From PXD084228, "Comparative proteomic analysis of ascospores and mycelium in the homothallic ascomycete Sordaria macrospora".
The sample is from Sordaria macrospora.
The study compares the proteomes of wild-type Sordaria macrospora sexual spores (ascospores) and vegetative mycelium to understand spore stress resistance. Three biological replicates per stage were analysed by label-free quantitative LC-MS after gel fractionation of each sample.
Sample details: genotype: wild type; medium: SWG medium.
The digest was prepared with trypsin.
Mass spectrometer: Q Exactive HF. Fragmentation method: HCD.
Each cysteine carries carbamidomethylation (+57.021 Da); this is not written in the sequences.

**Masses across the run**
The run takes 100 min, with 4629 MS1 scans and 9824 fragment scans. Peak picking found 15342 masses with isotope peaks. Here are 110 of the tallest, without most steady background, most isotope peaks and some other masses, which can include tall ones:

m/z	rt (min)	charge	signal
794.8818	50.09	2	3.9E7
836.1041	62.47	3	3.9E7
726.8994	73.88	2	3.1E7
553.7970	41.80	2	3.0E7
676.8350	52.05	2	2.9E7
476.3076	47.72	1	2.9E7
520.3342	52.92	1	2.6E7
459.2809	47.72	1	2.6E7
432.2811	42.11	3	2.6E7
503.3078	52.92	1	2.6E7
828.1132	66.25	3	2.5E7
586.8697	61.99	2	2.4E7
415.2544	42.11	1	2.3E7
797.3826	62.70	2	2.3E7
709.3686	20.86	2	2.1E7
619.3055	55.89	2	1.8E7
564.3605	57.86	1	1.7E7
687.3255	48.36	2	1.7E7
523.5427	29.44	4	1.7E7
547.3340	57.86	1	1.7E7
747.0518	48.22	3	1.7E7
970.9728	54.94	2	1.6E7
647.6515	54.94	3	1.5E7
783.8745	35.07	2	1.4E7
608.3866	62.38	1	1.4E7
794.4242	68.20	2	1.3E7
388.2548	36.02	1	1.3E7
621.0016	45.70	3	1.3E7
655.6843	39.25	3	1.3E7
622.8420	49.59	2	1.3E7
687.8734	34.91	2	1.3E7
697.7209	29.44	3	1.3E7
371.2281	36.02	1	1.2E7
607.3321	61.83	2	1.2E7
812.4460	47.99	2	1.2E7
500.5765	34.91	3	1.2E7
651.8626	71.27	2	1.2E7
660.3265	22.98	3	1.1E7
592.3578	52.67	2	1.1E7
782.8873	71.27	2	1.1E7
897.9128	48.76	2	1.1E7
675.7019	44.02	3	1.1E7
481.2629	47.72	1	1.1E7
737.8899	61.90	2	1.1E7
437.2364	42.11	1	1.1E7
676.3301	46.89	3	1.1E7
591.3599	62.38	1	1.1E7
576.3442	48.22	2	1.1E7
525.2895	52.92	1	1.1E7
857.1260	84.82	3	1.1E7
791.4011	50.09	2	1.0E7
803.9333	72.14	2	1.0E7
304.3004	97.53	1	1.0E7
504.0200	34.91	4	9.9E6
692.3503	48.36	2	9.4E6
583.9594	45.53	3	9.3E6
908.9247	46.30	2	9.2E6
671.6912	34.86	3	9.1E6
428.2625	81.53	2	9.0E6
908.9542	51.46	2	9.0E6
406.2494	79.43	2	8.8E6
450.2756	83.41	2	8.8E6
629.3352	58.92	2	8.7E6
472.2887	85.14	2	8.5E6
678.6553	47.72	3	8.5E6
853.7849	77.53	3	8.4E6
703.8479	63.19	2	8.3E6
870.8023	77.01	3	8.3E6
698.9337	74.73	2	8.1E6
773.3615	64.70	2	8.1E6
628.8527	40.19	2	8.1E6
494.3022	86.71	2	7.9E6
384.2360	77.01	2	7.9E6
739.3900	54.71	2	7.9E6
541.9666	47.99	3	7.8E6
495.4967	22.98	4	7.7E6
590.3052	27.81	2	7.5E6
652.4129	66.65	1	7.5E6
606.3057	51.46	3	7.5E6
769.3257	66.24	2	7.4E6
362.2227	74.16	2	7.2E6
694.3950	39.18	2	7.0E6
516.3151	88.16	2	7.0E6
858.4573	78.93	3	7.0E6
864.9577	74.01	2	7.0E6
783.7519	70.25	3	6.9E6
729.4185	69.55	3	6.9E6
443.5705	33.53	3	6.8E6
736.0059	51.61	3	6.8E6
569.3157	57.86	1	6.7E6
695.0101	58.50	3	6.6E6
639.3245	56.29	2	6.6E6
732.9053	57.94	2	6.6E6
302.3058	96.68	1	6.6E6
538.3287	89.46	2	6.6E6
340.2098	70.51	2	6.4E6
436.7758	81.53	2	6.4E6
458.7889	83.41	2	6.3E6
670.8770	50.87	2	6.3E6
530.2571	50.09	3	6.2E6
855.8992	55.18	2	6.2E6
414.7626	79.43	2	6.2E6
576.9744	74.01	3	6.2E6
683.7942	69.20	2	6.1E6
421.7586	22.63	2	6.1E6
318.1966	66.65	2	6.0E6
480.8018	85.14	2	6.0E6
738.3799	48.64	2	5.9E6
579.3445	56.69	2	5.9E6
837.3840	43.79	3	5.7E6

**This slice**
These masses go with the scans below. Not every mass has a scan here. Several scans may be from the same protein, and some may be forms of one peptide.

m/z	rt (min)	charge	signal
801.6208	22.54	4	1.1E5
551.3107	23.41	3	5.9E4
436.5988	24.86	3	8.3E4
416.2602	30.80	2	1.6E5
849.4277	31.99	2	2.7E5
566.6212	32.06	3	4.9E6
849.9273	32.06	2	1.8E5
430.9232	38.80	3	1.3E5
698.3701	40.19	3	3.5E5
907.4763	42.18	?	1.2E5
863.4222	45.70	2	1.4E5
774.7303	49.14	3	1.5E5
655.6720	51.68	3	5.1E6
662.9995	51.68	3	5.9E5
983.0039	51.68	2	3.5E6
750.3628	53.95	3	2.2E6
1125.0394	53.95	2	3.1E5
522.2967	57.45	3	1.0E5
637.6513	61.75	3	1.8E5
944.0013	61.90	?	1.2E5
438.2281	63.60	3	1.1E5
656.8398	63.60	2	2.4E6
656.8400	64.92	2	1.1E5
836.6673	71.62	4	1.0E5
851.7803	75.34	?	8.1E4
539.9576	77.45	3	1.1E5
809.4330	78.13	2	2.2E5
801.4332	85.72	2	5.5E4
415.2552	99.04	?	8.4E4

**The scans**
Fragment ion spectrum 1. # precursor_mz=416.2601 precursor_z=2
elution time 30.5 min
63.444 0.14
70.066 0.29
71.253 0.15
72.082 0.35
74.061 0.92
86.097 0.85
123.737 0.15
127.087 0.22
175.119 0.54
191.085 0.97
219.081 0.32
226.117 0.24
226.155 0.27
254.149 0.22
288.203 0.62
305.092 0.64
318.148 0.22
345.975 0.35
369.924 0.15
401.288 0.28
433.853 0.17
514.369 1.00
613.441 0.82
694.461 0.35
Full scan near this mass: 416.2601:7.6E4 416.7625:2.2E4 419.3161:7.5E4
Fragment matches:
514.369: y4
191.085: a2
86.097: immonium L/I
613.441: y5
288.203: y2
175.119: y1
72.082: immonium V
219.081: b2
401.288: y3
254.149: b3-CH4SO
318.148: b3
Leading candidate: M[Oxidation]AVLILR (0.99)

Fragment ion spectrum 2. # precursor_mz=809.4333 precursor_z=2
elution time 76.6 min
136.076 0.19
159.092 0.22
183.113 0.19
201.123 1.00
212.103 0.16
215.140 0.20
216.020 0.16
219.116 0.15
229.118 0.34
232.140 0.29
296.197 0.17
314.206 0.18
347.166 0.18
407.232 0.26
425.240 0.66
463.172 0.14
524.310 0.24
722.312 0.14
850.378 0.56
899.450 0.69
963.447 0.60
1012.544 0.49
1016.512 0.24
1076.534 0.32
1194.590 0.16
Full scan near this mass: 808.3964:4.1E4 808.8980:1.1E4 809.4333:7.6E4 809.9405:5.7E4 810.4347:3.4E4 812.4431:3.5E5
Fragment matches:
201.123: a2
899.450: y8-CH4SO
425.240: b4-H2O
963.447: y8
850.378: y7
1012.544: y9-CH4SO
229.118: b2
1076.534: y9
232.140: y2
524.310: b5-H2O
215.140: LT internal
314.206: a3
347.166: y3
722.312: y6
Leading candidate: EVLTVLLQLM[Oxidation]DDGR (0.99)

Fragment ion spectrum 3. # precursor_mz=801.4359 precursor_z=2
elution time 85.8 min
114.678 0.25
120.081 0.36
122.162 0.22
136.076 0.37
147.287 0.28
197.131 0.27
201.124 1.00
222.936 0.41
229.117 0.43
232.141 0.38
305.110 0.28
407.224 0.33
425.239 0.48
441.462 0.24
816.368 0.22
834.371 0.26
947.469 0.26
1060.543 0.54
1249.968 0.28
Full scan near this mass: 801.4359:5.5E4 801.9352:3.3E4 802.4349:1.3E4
Against scan 2, the neutral mass is about 15.99 Da lighter. Recurring here: scan 2's b2 and y2. Moved by the same mass: that scan's y7 to 834.371, y8 to 947.469, y9 to 1060.543.
Fragment matches:
201.124: a2
1060.543: y9
425.239: b4-H2O
229.117: b2
232.141: y2
947.469: y8
834.371: y7
816.368: y7-H2O
Leading candidate: EVLTVLLQLMDDGR (0.90)

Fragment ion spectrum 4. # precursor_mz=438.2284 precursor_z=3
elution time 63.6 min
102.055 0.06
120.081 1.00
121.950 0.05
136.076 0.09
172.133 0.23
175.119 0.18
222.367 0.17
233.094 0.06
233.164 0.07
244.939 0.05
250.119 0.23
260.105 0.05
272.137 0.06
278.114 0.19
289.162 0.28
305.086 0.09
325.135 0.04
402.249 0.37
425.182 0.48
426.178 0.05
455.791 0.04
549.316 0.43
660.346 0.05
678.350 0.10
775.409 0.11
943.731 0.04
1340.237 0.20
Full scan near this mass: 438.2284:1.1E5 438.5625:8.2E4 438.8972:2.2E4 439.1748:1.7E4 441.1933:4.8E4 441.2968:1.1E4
Fragment matches:
120.081: immonium F
425.182: b3
549.316: y4
402.249: y3
289.162: y2
250.119: a2
278.114: b2
175.119: y1
775.409: y6
678.350: y5
136.076: immonium Y
272.137: y2-NH3
102.055: immonium E
660.346: y5-H2O
260.105: b2-H2O
Leading candidate: NYFLPEFLNR (0.99)

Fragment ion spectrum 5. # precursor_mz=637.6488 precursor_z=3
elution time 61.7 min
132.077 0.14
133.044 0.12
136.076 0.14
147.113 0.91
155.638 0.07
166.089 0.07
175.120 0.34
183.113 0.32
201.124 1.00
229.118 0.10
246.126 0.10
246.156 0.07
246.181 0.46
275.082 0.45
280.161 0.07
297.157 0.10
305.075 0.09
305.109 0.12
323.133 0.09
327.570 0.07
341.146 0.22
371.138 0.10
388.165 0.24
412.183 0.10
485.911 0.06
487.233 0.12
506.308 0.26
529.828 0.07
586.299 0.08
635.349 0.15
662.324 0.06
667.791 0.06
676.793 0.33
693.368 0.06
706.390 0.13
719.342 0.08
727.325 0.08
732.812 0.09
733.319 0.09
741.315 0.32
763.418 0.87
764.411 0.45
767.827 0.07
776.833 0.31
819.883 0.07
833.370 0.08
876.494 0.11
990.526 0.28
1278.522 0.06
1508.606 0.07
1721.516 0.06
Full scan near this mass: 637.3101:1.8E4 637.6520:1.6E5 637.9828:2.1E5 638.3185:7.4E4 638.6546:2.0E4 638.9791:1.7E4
Fragment matches:
763.418: y7
275.082: b2
175.120: y1
990.526: y9
506.308: y4
388.165: b3
635.349: y5
706.390: y6
487.233: b4
133.044: immonium C(cam)
876.494: y8
371.138: b3-NH3
586.299: b5
246.156: y2
Leading candidate: NCIVVM[Oxidation]TSNLGAEFLAR (0.90)

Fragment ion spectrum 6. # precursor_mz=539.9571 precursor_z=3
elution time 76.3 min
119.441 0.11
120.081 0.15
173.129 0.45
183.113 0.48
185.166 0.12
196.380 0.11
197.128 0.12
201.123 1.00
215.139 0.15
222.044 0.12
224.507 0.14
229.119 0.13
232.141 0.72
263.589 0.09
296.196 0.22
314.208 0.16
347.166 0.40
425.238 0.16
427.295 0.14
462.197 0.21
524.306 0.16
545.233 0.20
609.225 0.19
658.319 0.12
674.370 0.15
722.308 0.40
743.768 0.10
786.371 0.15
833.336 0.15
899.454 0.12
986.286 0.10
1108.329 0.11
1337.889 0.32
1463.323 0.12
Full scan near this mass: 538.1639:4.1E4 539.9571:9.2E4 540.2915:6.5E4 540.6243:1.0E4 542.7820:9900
Same neutral mass as scan 2, in a different charge state and at about the same time. Recurring here: that scan's b2, y2, y3 and y6.
Fragment matches:
201.123: a2
232.141: y2
722.308: y6
347.166: y3
462.197: y4
545.233: y5-CH4SO
609.225: y5
524.306: b5-H2O
425.238: b4-H2O
314.208: a3
215.139: LT internal
786.371: y7-CH4SO
833.336: y7-NH3
229.119: b2
658.319: y6-CH4SO
899.454: y8-CH4SO
197.128: LT-H2O internal
Leading candidate: EVLTVLLQLM[Oxidation]DDGR (0.90)

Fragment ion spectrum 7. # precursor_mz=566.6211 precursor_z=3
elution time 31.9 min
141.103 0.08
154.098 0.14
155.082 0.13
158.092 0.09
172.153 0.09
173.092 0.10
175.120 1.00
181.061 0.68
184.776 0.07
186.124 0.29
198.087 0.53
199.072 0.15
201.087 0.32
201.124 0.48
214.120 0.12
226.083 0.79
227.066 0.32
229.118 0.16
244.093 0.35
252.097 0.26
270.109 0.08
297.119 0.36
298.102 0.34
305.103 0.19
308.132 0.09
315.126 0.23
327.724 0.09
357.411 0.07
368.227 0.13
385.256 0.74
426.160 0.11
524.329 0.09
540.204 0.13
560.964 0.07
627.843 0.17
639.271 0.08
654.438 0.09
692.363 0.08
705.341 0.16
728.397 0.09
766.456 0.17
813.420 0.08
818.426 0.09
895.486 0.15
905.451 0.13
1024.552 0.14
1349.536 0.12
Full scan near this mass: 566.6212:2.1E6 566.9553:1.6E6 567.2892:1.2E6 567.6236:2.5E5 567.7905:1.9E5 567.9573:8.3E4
Fragment matches:
175.120: y1
226.083: b2-H2O
385.256: y3
201.124: VE-CO internal
297.119: b3-H2O
244.093: b2
298.102: b3-NH3
201.087: AE internal
227.066: b2-NH3
186.124: NV-CO internal
315.126: b3
627.843: y10(2+)
766.456: y6-NH3
229.118: VE internal
895.486: y7-NH3
1024.552: y8-NH3
540.204: b5-H2O
368.227: y3-NH3
214.120: NV internal
426.160: b4-H2O
173.092: AE-CO internal
654.438: y5
158.092: y1-NH3
327.724: y5(2+)
524.329: y4-NH3
639.271: b6-H2O
692.363: y11(2+)
Leading candidate: QDAENVEEELRPLR (0.90)

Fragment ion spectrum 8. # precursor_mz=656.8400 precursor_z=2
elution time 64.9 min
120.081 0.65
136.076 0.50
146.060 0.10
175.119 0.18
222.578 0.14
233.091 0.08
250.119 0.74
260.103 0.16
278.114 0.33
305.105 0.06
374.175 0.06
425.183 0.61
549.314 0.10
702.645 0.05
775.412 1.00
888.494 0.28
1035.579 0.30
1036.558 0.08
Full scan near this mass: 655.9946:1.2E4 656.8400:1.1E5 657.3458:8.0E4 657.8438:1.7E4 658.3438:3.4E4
The same neutral mass as scan 4, in a different charge state. The peaks in common include scan 4's b2, b3, y1, y4 and y6.
Fragment matches:
775.412: y6
250.119: a2
120.081: immonium F
425.183: b3
136.076: immonium Y
278.114: b2
888.494: y7
175.119: y1
260.103: b2-H2O
549.314: y4
374.175: PEF internal
Leading candidate: NYFLPEFLNR (0.99)

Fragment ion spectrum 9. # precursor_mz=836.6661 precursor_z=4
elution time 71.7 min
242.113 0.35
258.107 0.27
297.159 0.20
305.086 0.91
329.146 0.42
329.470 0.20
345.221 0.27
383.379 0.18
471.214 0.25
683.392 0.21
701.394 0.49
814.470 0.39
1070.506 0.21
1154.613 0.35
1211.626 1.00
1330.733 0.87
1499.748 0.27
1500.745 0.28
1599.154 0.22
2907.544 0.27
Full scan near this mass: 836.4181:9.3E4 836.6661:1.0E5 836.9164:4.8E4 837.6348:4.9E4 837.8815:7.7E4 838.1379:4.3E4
Fragment matches:
1211.626: y11
701.394: y6
329.146: b4
814.470: y7
1154.613: y10
258.107: AAD internal
345.221: y3
471.214: b6
Leading candidate: AAADAALNANAADTGGSM[Oxidation]ITDIVGPDQINEIVAR isolated at M+2 (0.50); or AAADAALN[Deamidated]ANAADTGGSM[Oxidation]ITDIVGPDQINEIVAR isolated at M+1 (0.05)

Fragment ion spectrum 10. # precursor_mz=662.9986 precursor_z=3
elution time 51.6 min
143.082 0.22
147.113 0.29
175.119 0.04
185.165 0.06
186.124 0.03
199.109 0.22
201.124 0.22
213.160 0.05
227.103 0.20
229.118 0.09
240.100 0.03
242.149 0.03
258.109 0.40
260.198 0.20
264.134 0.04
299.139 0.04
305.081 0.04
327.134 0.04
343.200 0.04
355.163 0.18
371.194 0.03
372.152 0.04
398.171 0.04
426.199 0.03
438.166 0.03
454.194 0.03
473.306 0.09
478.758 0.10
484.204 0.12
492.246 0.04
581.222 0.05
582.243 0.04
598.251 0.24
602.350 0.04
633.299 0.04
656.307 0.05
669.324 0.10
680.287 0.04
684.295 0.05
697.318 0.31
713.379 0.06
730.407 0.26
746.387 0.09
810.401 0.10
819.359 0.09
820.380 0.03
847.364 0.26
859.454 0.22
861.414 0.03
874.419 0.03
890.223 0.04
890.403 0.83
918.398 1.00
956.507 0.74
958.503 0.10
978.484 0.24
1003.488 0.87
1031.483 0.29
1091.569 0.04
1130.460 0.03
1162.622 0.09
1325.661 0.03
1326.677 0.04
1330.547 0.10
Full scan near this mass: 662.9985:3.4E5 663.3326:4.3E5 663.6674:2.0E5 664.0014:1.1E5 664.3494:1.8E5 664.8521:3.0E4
Fragment matches: none
Leading candidate: no reliable match

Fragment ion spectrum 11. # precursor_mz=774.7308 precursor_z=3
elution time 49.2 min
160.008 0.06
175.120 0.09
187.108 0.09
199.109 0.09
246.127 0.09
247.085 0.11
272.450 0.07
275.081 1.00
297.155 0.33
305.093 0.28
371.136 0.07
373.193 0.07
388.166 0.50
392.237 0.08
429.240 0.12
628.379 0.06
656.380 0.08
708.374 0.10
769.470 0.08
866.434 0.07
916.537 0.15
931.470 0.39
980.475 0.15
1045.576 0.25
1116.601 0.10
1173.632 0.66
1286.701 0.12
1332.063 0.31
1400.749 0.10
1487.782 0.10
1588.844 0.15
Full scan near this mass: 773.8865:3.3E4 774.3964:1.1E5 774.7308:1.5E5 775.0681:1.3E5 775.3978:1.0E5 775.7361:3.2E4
Fragment matches:
275.081: b2
1173.632: y11
388.166: b3
1045.576: y9
916.537: y8
1588.844: y15
429.240: y4
1286.701: y12
247.085: a2
1116.601: y10
1487.782: y14
1400.749: y13
769.470: y7
656.380: y6
371.136: b3-NH3
Leading candidate: NCIVVM[Oxidation]TSNLGAEFLARPNAK isolated at M+1 (0.98)

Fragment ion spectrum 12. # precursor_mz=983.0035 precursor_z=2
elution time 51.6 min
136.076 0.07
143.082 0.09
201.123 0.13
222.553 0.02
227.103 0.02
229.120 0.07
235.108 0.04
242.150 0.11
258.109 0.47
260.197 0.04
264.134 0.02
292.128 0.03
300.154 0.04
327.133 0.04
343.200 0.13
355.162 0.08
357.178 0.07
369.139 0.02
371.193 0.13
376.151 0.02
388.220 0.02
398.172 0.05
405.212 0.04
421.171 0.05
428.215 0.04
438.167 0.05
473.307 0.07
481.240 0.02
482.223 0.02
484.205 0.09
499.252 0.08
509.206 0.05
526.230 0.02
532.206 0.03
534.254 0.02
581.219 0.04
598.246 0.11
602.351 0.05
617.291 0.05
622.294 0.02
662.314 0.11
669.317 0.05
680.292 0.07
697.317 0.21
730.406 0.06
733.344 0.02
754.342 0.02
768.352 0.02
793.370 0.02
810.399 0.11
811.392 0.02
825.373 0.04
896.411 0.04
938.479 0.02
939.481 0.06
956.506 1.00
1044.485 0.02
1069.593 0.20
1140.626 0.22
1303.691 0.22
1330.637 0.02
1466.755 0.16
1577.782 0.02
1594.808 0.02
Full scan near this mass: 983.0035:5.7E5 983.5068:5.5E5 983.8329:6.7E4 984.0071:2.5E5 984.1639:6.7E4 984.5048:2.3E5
Fragment matches:
956.506: y8
258.109: b3
1140.626: y10
1303.691: y11
697.317: PEQENV internal
1069.593: y9
1466.755: y12
343.200: a4
371.193: b4
201.123: DL-CO internal
662.314: b6
242.150: LQ internal
598.246: PEQEN internal
484.205: PEQE internal
143.082: b2
355.162: PEQ internal
499.252: b5
473.307: y4
229.120: DL internal
136.076: immonium Y
357.178: DLQ internal
939.481: y8-NH3
730.406: y6
398.172: YYA internal
602.351: y5
327.133: YY internal
428.215: ADLQ internal
405.212: LQY internal
260.197: y2
896.411: b8
235.108: YA internal
825.373: b7
300.154: ADL internal
292.128: QY internal
227.103: PE internal
264.134: QY-CO internal
481.240: b5-H2O
526.230: QYYA internal
1577.782: y13-NH3
1594.808: y13
482.223: b5-NH3
Leading candidate: AADLQYYAIPEQENVIK (0.99)

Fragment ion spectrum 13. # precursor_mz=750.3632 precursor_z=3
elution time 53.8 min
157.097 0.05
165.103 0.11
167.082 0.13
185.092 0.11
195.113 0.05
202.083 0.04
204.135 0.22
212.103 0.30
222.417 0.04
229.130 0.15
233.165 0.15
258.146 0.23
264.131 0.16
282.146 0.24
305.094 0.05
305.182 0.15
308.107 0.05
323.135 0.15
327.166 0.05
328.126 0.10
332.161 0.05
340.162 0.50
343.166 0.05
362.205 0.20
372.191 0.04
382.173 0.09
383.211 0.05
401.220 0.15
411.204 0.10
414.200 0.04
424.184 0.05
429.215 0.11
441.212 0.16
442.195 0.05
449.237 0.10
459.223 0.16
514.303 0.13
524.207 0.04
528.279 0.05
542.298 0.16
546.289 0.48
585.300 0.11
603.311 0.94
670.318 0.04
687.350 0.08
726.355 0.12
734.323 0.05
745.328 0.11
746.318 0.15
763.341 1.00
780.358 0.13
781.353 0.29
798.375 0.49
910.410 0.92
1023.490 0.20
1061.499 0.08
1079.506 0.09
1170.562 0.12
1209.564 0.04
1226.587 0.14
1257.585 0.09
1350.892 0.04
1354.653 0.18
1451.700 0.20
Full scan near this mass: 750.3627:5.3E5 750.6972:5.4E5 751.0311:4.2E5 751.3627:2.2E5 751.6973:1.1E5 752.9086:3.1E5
Fragment matches:
763.341: y8
603.311: y7
910.410: y9
340.162: PNQ internal
798.375: b8
546.289: y6
212.103: NP internal
781.353: b8-NH3
282.146: PPS internal
258.146: b3
204.135: y2
1451.700: y14
1023.490: y10
362.205: y4
1354.653: y13
459.223: b5
441.212: b5-H2O
542.298: PPSFL internal
305.182: y3
746.318: y8-NH3
1226.587: b12
167.082: PS-H2O internal
780.358: b8-H2O
726.355: y14(2+)
1170.562: y11
585.300: y7-H2O
429.215: PPSF internal
185.092: PS internal
745.328: y8-H2O
449.237: y5
1257.585: y12
1079.506: b11
382.173: y8(2+)
1061.499: b11-H2O
157.097: PS-CO internal
442.195: b5-NH3
332.161: PSF internal
528.279: y6-H2O
195.113: PP internal
308.107: FC internal
327.166: b4-H2O
1209.564: b12-NH3
372.191: GLSN internal
202.083: SN internal
670.318: b7
Leading candidate: SGLSNPNQPPSFLFCGPSGTGK (0.99)

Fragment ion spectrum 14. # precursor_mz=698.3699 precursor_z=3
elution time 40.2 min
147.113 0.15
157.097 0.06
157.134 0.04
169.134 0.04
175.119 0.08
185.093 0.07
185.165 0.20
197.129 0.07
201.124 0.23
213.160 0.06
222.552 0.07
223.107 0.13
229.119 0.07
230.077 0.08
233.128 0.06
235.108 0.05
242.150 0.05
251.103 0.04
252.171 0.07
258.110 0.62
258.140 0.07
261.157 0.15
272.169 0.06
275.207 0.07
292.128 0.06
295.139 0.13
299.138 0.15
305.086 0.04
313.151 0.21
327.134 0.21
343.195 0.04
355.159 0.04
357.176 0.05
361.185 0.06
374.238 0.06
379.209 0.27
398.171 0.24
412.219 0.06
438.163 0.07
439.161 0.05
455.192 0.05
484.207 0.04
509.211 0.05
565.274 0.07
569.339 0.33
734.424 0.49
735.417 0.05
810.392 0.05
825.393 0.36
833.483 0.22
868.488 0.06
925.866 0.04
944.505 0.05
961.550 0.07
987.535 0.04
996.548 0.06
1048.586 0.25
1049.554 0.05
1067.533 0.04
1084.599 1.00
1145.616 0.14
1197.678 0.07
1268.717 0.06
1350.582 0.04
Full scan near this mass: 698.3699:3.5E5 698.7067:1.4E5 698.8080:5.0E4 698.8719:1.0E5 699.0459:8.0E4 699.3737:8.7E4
Compared with scan 12, this peptide measures about 128.10 Da heavier. Recurring here: that scan's b3. Shifted by that mass: scan 12's y8 to 1084.599 (y9 here), y9 to 1197.678 (y10 here), y10 to 1268.717 (y11 here).
Fragment matches:
1084.599: y9
258.110: b3
398.171: YYA internal
147.113: y1
275.207: y2
1197.678: y10
1268.717: y11
357.176: DLQ internal
455.192: QYY internal
355.159: PEQ internal
987.535: y8
484.207: PEQE internal
Leading candidate: AADLQYYAIPEQENVIKK (0.90)

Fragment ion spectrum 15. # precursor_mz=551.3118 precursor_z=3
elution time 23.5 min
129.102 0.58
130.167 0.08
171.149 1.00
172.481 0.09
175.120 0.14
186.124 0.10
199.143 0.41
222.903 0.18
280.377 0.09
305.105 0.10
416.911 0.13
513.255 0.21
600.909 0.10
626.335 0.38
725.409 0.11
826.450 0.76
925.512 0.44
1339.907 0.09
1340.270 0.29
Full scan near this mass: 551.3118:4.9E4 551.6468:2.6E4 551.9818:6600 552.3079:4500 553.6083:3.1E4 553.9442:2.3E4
Fragment matches:
171.149: a2
826.450: y7
925.512: y8
199.143: b2
626.335: y5
513.255: y4
175.120: y1
725.409: y6
186.124: GK internal
Leading candidate: VVLDDGKVTVLSNHR (0.99)

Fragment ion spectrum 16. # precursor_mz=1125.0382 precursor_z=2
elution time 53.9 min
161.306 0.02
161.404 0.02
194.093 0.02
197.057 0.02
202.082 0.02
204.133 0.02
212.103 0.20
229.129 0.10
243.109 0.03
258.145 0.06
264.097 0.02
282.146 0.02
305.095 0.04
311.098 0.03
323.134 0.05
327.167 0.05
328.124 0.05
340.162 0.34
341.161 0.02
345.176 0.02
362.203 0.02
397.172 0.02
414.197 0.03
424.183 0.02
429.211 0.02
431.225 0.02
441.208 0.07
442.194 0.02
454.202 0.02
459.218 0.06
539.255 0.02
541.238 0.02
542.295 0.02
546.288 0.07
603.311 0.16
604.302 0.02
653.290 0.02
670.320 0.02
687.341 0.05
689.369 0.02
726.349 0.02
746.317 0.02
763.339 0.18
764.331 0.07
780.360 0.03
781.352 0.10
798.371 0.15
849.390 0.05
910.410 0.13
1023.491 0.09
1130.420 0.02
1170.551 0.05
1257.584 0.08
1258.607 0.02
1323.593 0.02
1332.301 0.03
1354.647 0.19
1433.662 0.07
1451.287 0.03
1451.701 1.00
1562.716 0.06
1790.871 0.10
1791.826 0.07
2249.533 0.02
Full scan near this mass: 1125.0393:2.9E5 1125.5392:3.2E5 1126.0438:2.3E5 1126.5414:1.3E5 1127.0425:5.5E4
Same neutral mass as scan 13, in a different charge state and at about the same time. Shared peaks include that scan's y8, y9, y10, y11, y12, y13, y14 and y14(2+).
Fragment matches:
1451.701: y14
340.162: PNQ internal
212.103: NP internal
1354.647: y13
763.339: y8
603.311: y7
798.371: b8
910.410: y9
781.352: b8-NH3
1790.871: y17
1023.491: y10
1257.584: y12
441.208: b5-H2O
546.288: y6
1562.716: y15-NH3
258.145: b3
459.218: b5
327.167: b4-H2O
1170.551: y11
780.360: b8-H2O
243.109: NQ internal
454.202: NPNQ internal
542.295: PPSFL internal
345.176: b4
362.203: y4
670.320: b7
653.290: b7-NH3
442.194: b5-NH3
204.133: y2
726.349: y14(2+)
746.317: y8-NH3
431.225: y5-H2O
689.369: PPSFLF internal
202.082: SN internal
282.146: PPS internal
429.211: PPSF internal
Leading candidate: SGLSNPNQPPSFLFCGPSGTGK (0.99)

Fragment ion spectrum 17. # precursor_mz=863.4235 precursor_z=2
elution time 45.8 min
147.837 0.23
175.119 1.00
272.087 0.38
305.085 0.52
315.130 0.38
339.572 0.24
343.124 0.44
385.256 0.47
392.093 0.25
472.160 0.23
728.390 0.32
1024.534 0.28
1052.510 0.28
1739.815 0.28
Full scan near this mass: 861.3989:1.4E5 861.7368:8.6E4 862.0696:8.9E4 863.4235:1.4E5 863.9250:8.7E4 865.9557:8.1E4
Fragment matches:
175.119: y1
385.256: y3
343.124: b3
272.087: b2
315.130: a3
1024.534: y8-NH3
472.160: b4
Leading candidate: [Formyl]-QDAENVEEELRPLR (0.40)

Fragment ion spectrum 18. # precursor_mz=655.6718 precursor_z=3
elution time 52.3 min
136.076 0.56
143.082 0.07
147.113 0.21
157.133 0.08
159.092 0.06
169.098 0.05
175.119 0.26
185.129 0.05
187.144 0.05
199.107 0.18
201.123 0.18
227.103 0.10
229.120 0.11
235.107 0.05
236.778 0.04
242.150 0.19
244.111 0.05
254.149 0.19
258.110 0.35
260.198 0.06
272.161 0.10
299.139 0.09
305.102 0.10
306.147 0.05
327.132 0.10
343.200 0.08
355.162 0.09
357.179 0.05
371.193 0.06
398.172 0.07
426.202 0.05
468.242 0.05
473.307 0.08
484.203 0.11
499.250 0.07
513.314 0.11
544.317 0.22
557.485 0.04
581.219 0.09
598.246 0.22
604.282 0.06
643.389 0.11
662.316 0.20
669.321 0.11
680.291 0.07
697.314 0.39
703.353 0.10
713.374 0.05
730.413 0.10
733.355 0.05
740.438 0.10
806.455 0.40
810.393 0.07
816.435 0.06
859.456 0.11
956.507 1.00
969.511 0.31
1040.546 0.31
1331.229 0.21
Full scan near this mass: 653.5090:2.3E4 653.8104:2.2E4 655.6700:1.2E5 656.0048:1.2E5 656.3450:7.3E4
The same neutral mass as scan 12, at another charge. The peaks in common include that scan's b3, b4, b5, b6, y2, y4, y6 and y8.
Fragment matches:
956.507: y8
136.076: immonium Y
697.314: PEQENV internal
258.110: b3
598.246: PEQEN internal
147.113: y1
662.316: b6
484.203: PEQE internal
859.456: y7
730.413: y6
355.162: PEQ internal
343.200: a4
473.307: y4
143.082: b2
499.250: b5
398.172: YYA internal
371.193: b4
260.198: y2
357.179: DLQ internal
Leading candidate: AADLQYYAIPEQENVIK (0.99)

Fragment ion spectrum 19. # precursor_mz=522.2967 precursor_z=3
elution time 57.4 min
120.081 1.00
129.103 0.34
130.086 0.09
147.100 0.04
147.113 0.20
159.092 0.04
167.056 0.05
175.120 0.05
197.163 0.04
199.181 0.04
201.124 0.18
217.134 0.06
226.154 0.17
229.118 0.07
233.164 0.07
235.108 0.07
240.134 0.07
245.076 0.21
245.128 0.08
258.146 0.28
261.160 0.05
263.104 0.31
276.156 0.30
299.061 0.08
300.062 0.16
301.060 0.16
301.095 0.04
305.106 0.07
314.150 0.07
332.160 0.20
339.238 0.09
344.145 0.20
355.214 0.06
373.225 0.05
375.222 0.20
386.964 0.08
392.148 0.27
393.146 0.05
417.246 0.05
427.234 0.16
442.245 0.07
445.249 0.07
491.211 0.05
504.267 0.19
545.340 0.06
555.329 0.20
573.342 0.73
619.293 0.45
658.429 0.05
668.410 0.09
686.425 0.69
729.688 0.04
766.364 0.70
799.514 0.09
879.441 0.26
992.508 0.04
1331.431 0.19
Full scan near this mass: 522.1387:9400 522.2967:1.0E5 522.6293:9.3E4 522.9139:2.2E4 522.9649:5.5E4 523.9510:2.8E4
Fragment matches:
120.081: immonium F
573.342: b5
766.364: y6
686.425: b6
619.293: y5
129.103: y1-H2O
263.104: FD internal
276.156: y2
258.146: y2-H2O
392.148: FDE internal
879.441: y7
245.076: DE internal
332.160: PFS internal
375.222: y3
344.145: DEV internal
555.329: b5-H2O
147.113: y1
504.267: y4
201.124: SI internal
226.154: b2
799.514: b7
130.086: y1-NH3
668.410: b6-H2O
245.128: PF internal
229.118: EV internal
233.164: LF-CO internal
314.150: PFS-H2O internal
445.249: PFSI internal
442.245: b4-H2O
235.108: FS internal
217.134: PF-CO internal
355.214: b3-H2O
491.211: FDEV internal
373.225: b3
658.429: a6
261.160: LF internal
Leading candidate: KPFSILLFDEVEK (0.90)

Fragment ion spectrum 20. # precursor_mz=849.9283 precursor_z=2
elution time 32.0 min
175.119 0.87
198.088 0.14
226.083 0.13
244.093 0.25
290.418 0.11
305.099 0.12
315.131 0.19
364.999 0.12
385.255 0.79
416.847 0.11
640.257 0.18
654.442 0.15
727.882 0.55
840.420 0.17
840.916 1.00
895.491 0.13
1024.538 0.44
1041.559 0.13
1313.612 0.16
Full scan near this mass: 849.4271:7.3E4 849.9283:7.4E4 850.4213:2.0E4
Fragment matches:
840.916: parent-NH3(2+)
175.119: y1
385.255: y3
727.882: y12(2+)
1024.538: y8-NH3
244.093: b2
315.131: b3
640.257: b6-NH3
840.420: parent-H2O(2+)
1313.612: b11
654.442: y5
1041.559: y8
895.491: y7-NH3
226.083: b2-H2O
Leading candidate: QDAENVEEELRPLR isolated at M+1 (0.90)

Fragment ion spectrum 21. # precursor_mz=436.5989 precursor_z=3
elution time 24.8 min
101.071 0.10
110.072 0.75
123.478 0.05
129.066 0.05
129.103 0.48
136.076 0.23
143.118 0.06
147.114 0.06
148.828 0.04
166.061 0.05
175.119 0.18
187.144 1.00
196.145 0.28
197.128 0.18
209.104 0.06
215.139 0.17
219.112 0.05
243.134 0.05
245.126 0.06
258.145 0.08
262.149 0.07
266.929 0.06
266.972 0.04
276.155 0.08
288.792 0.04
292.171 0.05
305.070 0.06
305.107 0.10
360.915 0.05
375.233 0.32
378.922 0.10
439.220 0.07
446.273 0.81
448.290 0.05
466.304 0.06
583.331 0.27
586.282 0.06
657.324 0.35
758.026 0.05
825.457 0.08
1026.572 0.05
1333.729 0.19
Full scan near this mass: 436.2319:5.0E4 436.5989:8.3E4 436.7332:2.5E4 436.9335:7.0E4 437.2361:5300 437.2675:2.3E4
Fragment matches:
446.273: y4
110.072: immonium H
375.233: y3
583.331: y5
175.119: y1
101.071: a1
825.457: y7
262.149: y2
245.126: y2-NH3
466.304: b4-NH3
292.171: y5(2+)
Leading candidate: QLKIEIHALSR (0.99)

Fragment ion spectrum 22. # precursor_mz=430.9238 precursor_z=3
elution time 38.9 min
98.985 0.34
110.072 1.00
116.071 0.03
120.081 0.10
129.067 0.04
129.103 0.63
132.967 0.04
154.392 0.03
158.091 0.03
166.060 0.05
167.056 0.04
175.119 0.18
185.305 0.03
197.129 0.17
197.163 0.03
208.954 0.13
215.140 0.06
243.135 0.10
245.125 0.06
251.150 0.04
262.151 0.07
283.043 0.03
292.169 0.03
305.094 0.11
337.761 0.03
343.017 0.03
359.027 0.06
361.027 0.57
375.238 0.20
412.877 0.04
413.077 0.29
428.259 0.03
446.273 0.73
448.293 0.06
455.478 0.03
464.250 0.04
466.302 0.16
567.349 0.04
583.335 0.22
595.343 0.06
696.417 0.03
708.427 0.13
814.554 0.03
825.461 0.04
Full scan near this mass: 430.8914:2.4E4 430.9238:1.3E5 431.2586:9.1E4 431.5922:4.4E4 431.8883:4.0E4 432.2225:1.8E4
Relative to scan 21, the neutral mass is about 17.03 Da lighter. Recurring here: scan 21's y1, y2, y3, y4, y5, y5(2+) and y7.
Fragment matches:
110.072: immonium H
446.273: y4
583.335: y5
375.238: y3
175.119: y1
197.129: a2
466.302: b4
708.427: b6
243.135: IE internal
262.151: y2
448.293: b4-H2O
245.125: y2-NH3
595.343: b5
215.140: IE-CO internal
825.461: y7
567.349: a5
251.150: IH internal
292.169: y5(2+)
696.417: y6
428.259: y4-H2O
158.091: y1-NH3
Leading candidate: [Gln->pyro-Glu]-QLKIEIHALSR (0.99)

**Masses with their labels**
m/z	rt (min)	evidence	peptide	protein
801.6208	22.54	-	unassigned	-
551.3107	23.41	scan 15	VVLDDGKVTVLSNHR	Clp R domain-containing protein (A0A8S8ZQW4)
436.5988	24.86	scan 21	QLKIEIHALSR	Clp R domain-containing protein (A0A8S8ZQW4)
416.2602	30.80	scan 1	M[Oxidation]AVLILR	Clp R domain-containing protein (A0A8S8ZQW4)
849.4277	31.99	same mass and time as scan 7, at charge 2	QDAENVEEELRPLR	Clp R domain-containing protein (A0A8S8ZQW4)
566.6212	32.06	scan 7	QDAENVEEELRPLR	Clp R domain-containing protein (A0A8S8ZQW4)
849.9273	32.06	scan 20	QDAENVEEELRPLR isolated at M+1	Clp R domain-containing protein (A0A8S8ZQW4)
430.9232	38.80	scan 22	[Gln->pyro-Glu]-QLKIEIHALSR	Clp R domain-containing protein (A0A8S8ZQW4)
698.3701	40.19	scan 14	AADLQYYAIPEQENVIKK	Clp R domain-containing protein (A0A8S8ZQW4)
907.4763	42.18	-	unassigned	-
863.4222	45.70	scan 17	[Formyl]-QDAENVEEELRPLR (only a guess)	Clp R domain-containing protein (A0A8S8ZQW4), if the peptide is right
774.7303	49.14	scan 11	NCIVVM[Oxidation]TSNLGAEFLARPNAK isolated at M+1	Clp R domain-containing protein (A0A8S8ZQW4)
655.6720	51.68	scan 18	AADLQYYAIPEQENVIK	Clp R domain-containing protein (A0A8S8ZQW4)
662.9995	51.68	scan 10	unassigned	-
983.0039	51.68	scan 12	AADLQYYAIPEQENVIK	Clp R domain-containing protein (A0A8S8ZQW4)
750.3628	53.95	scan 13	SGLSNPNQPPSFLFCGPSGTGK	Clp R domain-containing protein (A0A8S8ZQW4)
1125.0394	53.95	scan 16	SGLSNPNQPPSFLFCGPSGTGK	Clp R domain-containing protein (A0A8S8ZQW4)
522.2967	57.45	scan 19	KPFSILLFDEVEK	Clp R domain-containing protein (A0A8S8ZQW4)
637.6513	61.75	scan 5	NCIVVM[Oxidation]TSNLGAEFLAR	Clp R domain-containing protein (A0A8S8ZQW4)
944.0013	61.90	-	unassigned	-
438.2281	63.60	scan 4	NYFLPEFLNR	Clp R domain-containing protein (A0A8S8ZQW4)
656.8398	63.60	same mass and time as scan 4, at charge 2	NYFLPEFLNR	Clp R domain-containing protein (A0A8S8ZQW4)
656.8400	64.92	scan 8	NYFLPEFLNR	Clp R domain-containing protein (A0A8S8ZQW4)
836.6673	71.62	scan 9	AAADAALNANAADTGGSM[Oxidation]ITDIVGPDQINEIVAR isolated at M+2 (only a guess)	Clp R domain-containing protein (A0A8S8ZQW4), if the peptide is right
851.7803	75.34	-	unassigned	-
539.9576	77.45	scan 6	EVLTVLLQLM[Oxidation]DDGR	Clp R domain-containing protein (A0A8S8ZQW4)
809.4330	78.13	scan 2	EVLTVLLQLM[Oxidation]DDGR	Clp R domain-containing protein (A0A8S8ZQW4)
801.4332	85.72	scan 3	EVLTVLLQLMDDGR	Clp R domain-containing protein (A0A8S8ZQW4)
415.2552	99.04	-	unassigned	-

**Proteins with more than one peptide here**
- Scans 1, 2, 3, 4, 5, 6, 7, 8, 11, 12, 13, 14, 15, 16, 18, 19, 20, 21 and 22: 12 peptides of Clp R domain-containing protein (SMACR_08097, A0A8S8ZQW4). These scans cover residues 440-450, 465-478, 517-534, 620-641, 699-711, 715-728, 741-761, 779-788, 863-869 and 880-894 of its 926 residues. Scans 9 and 17 may belong here too.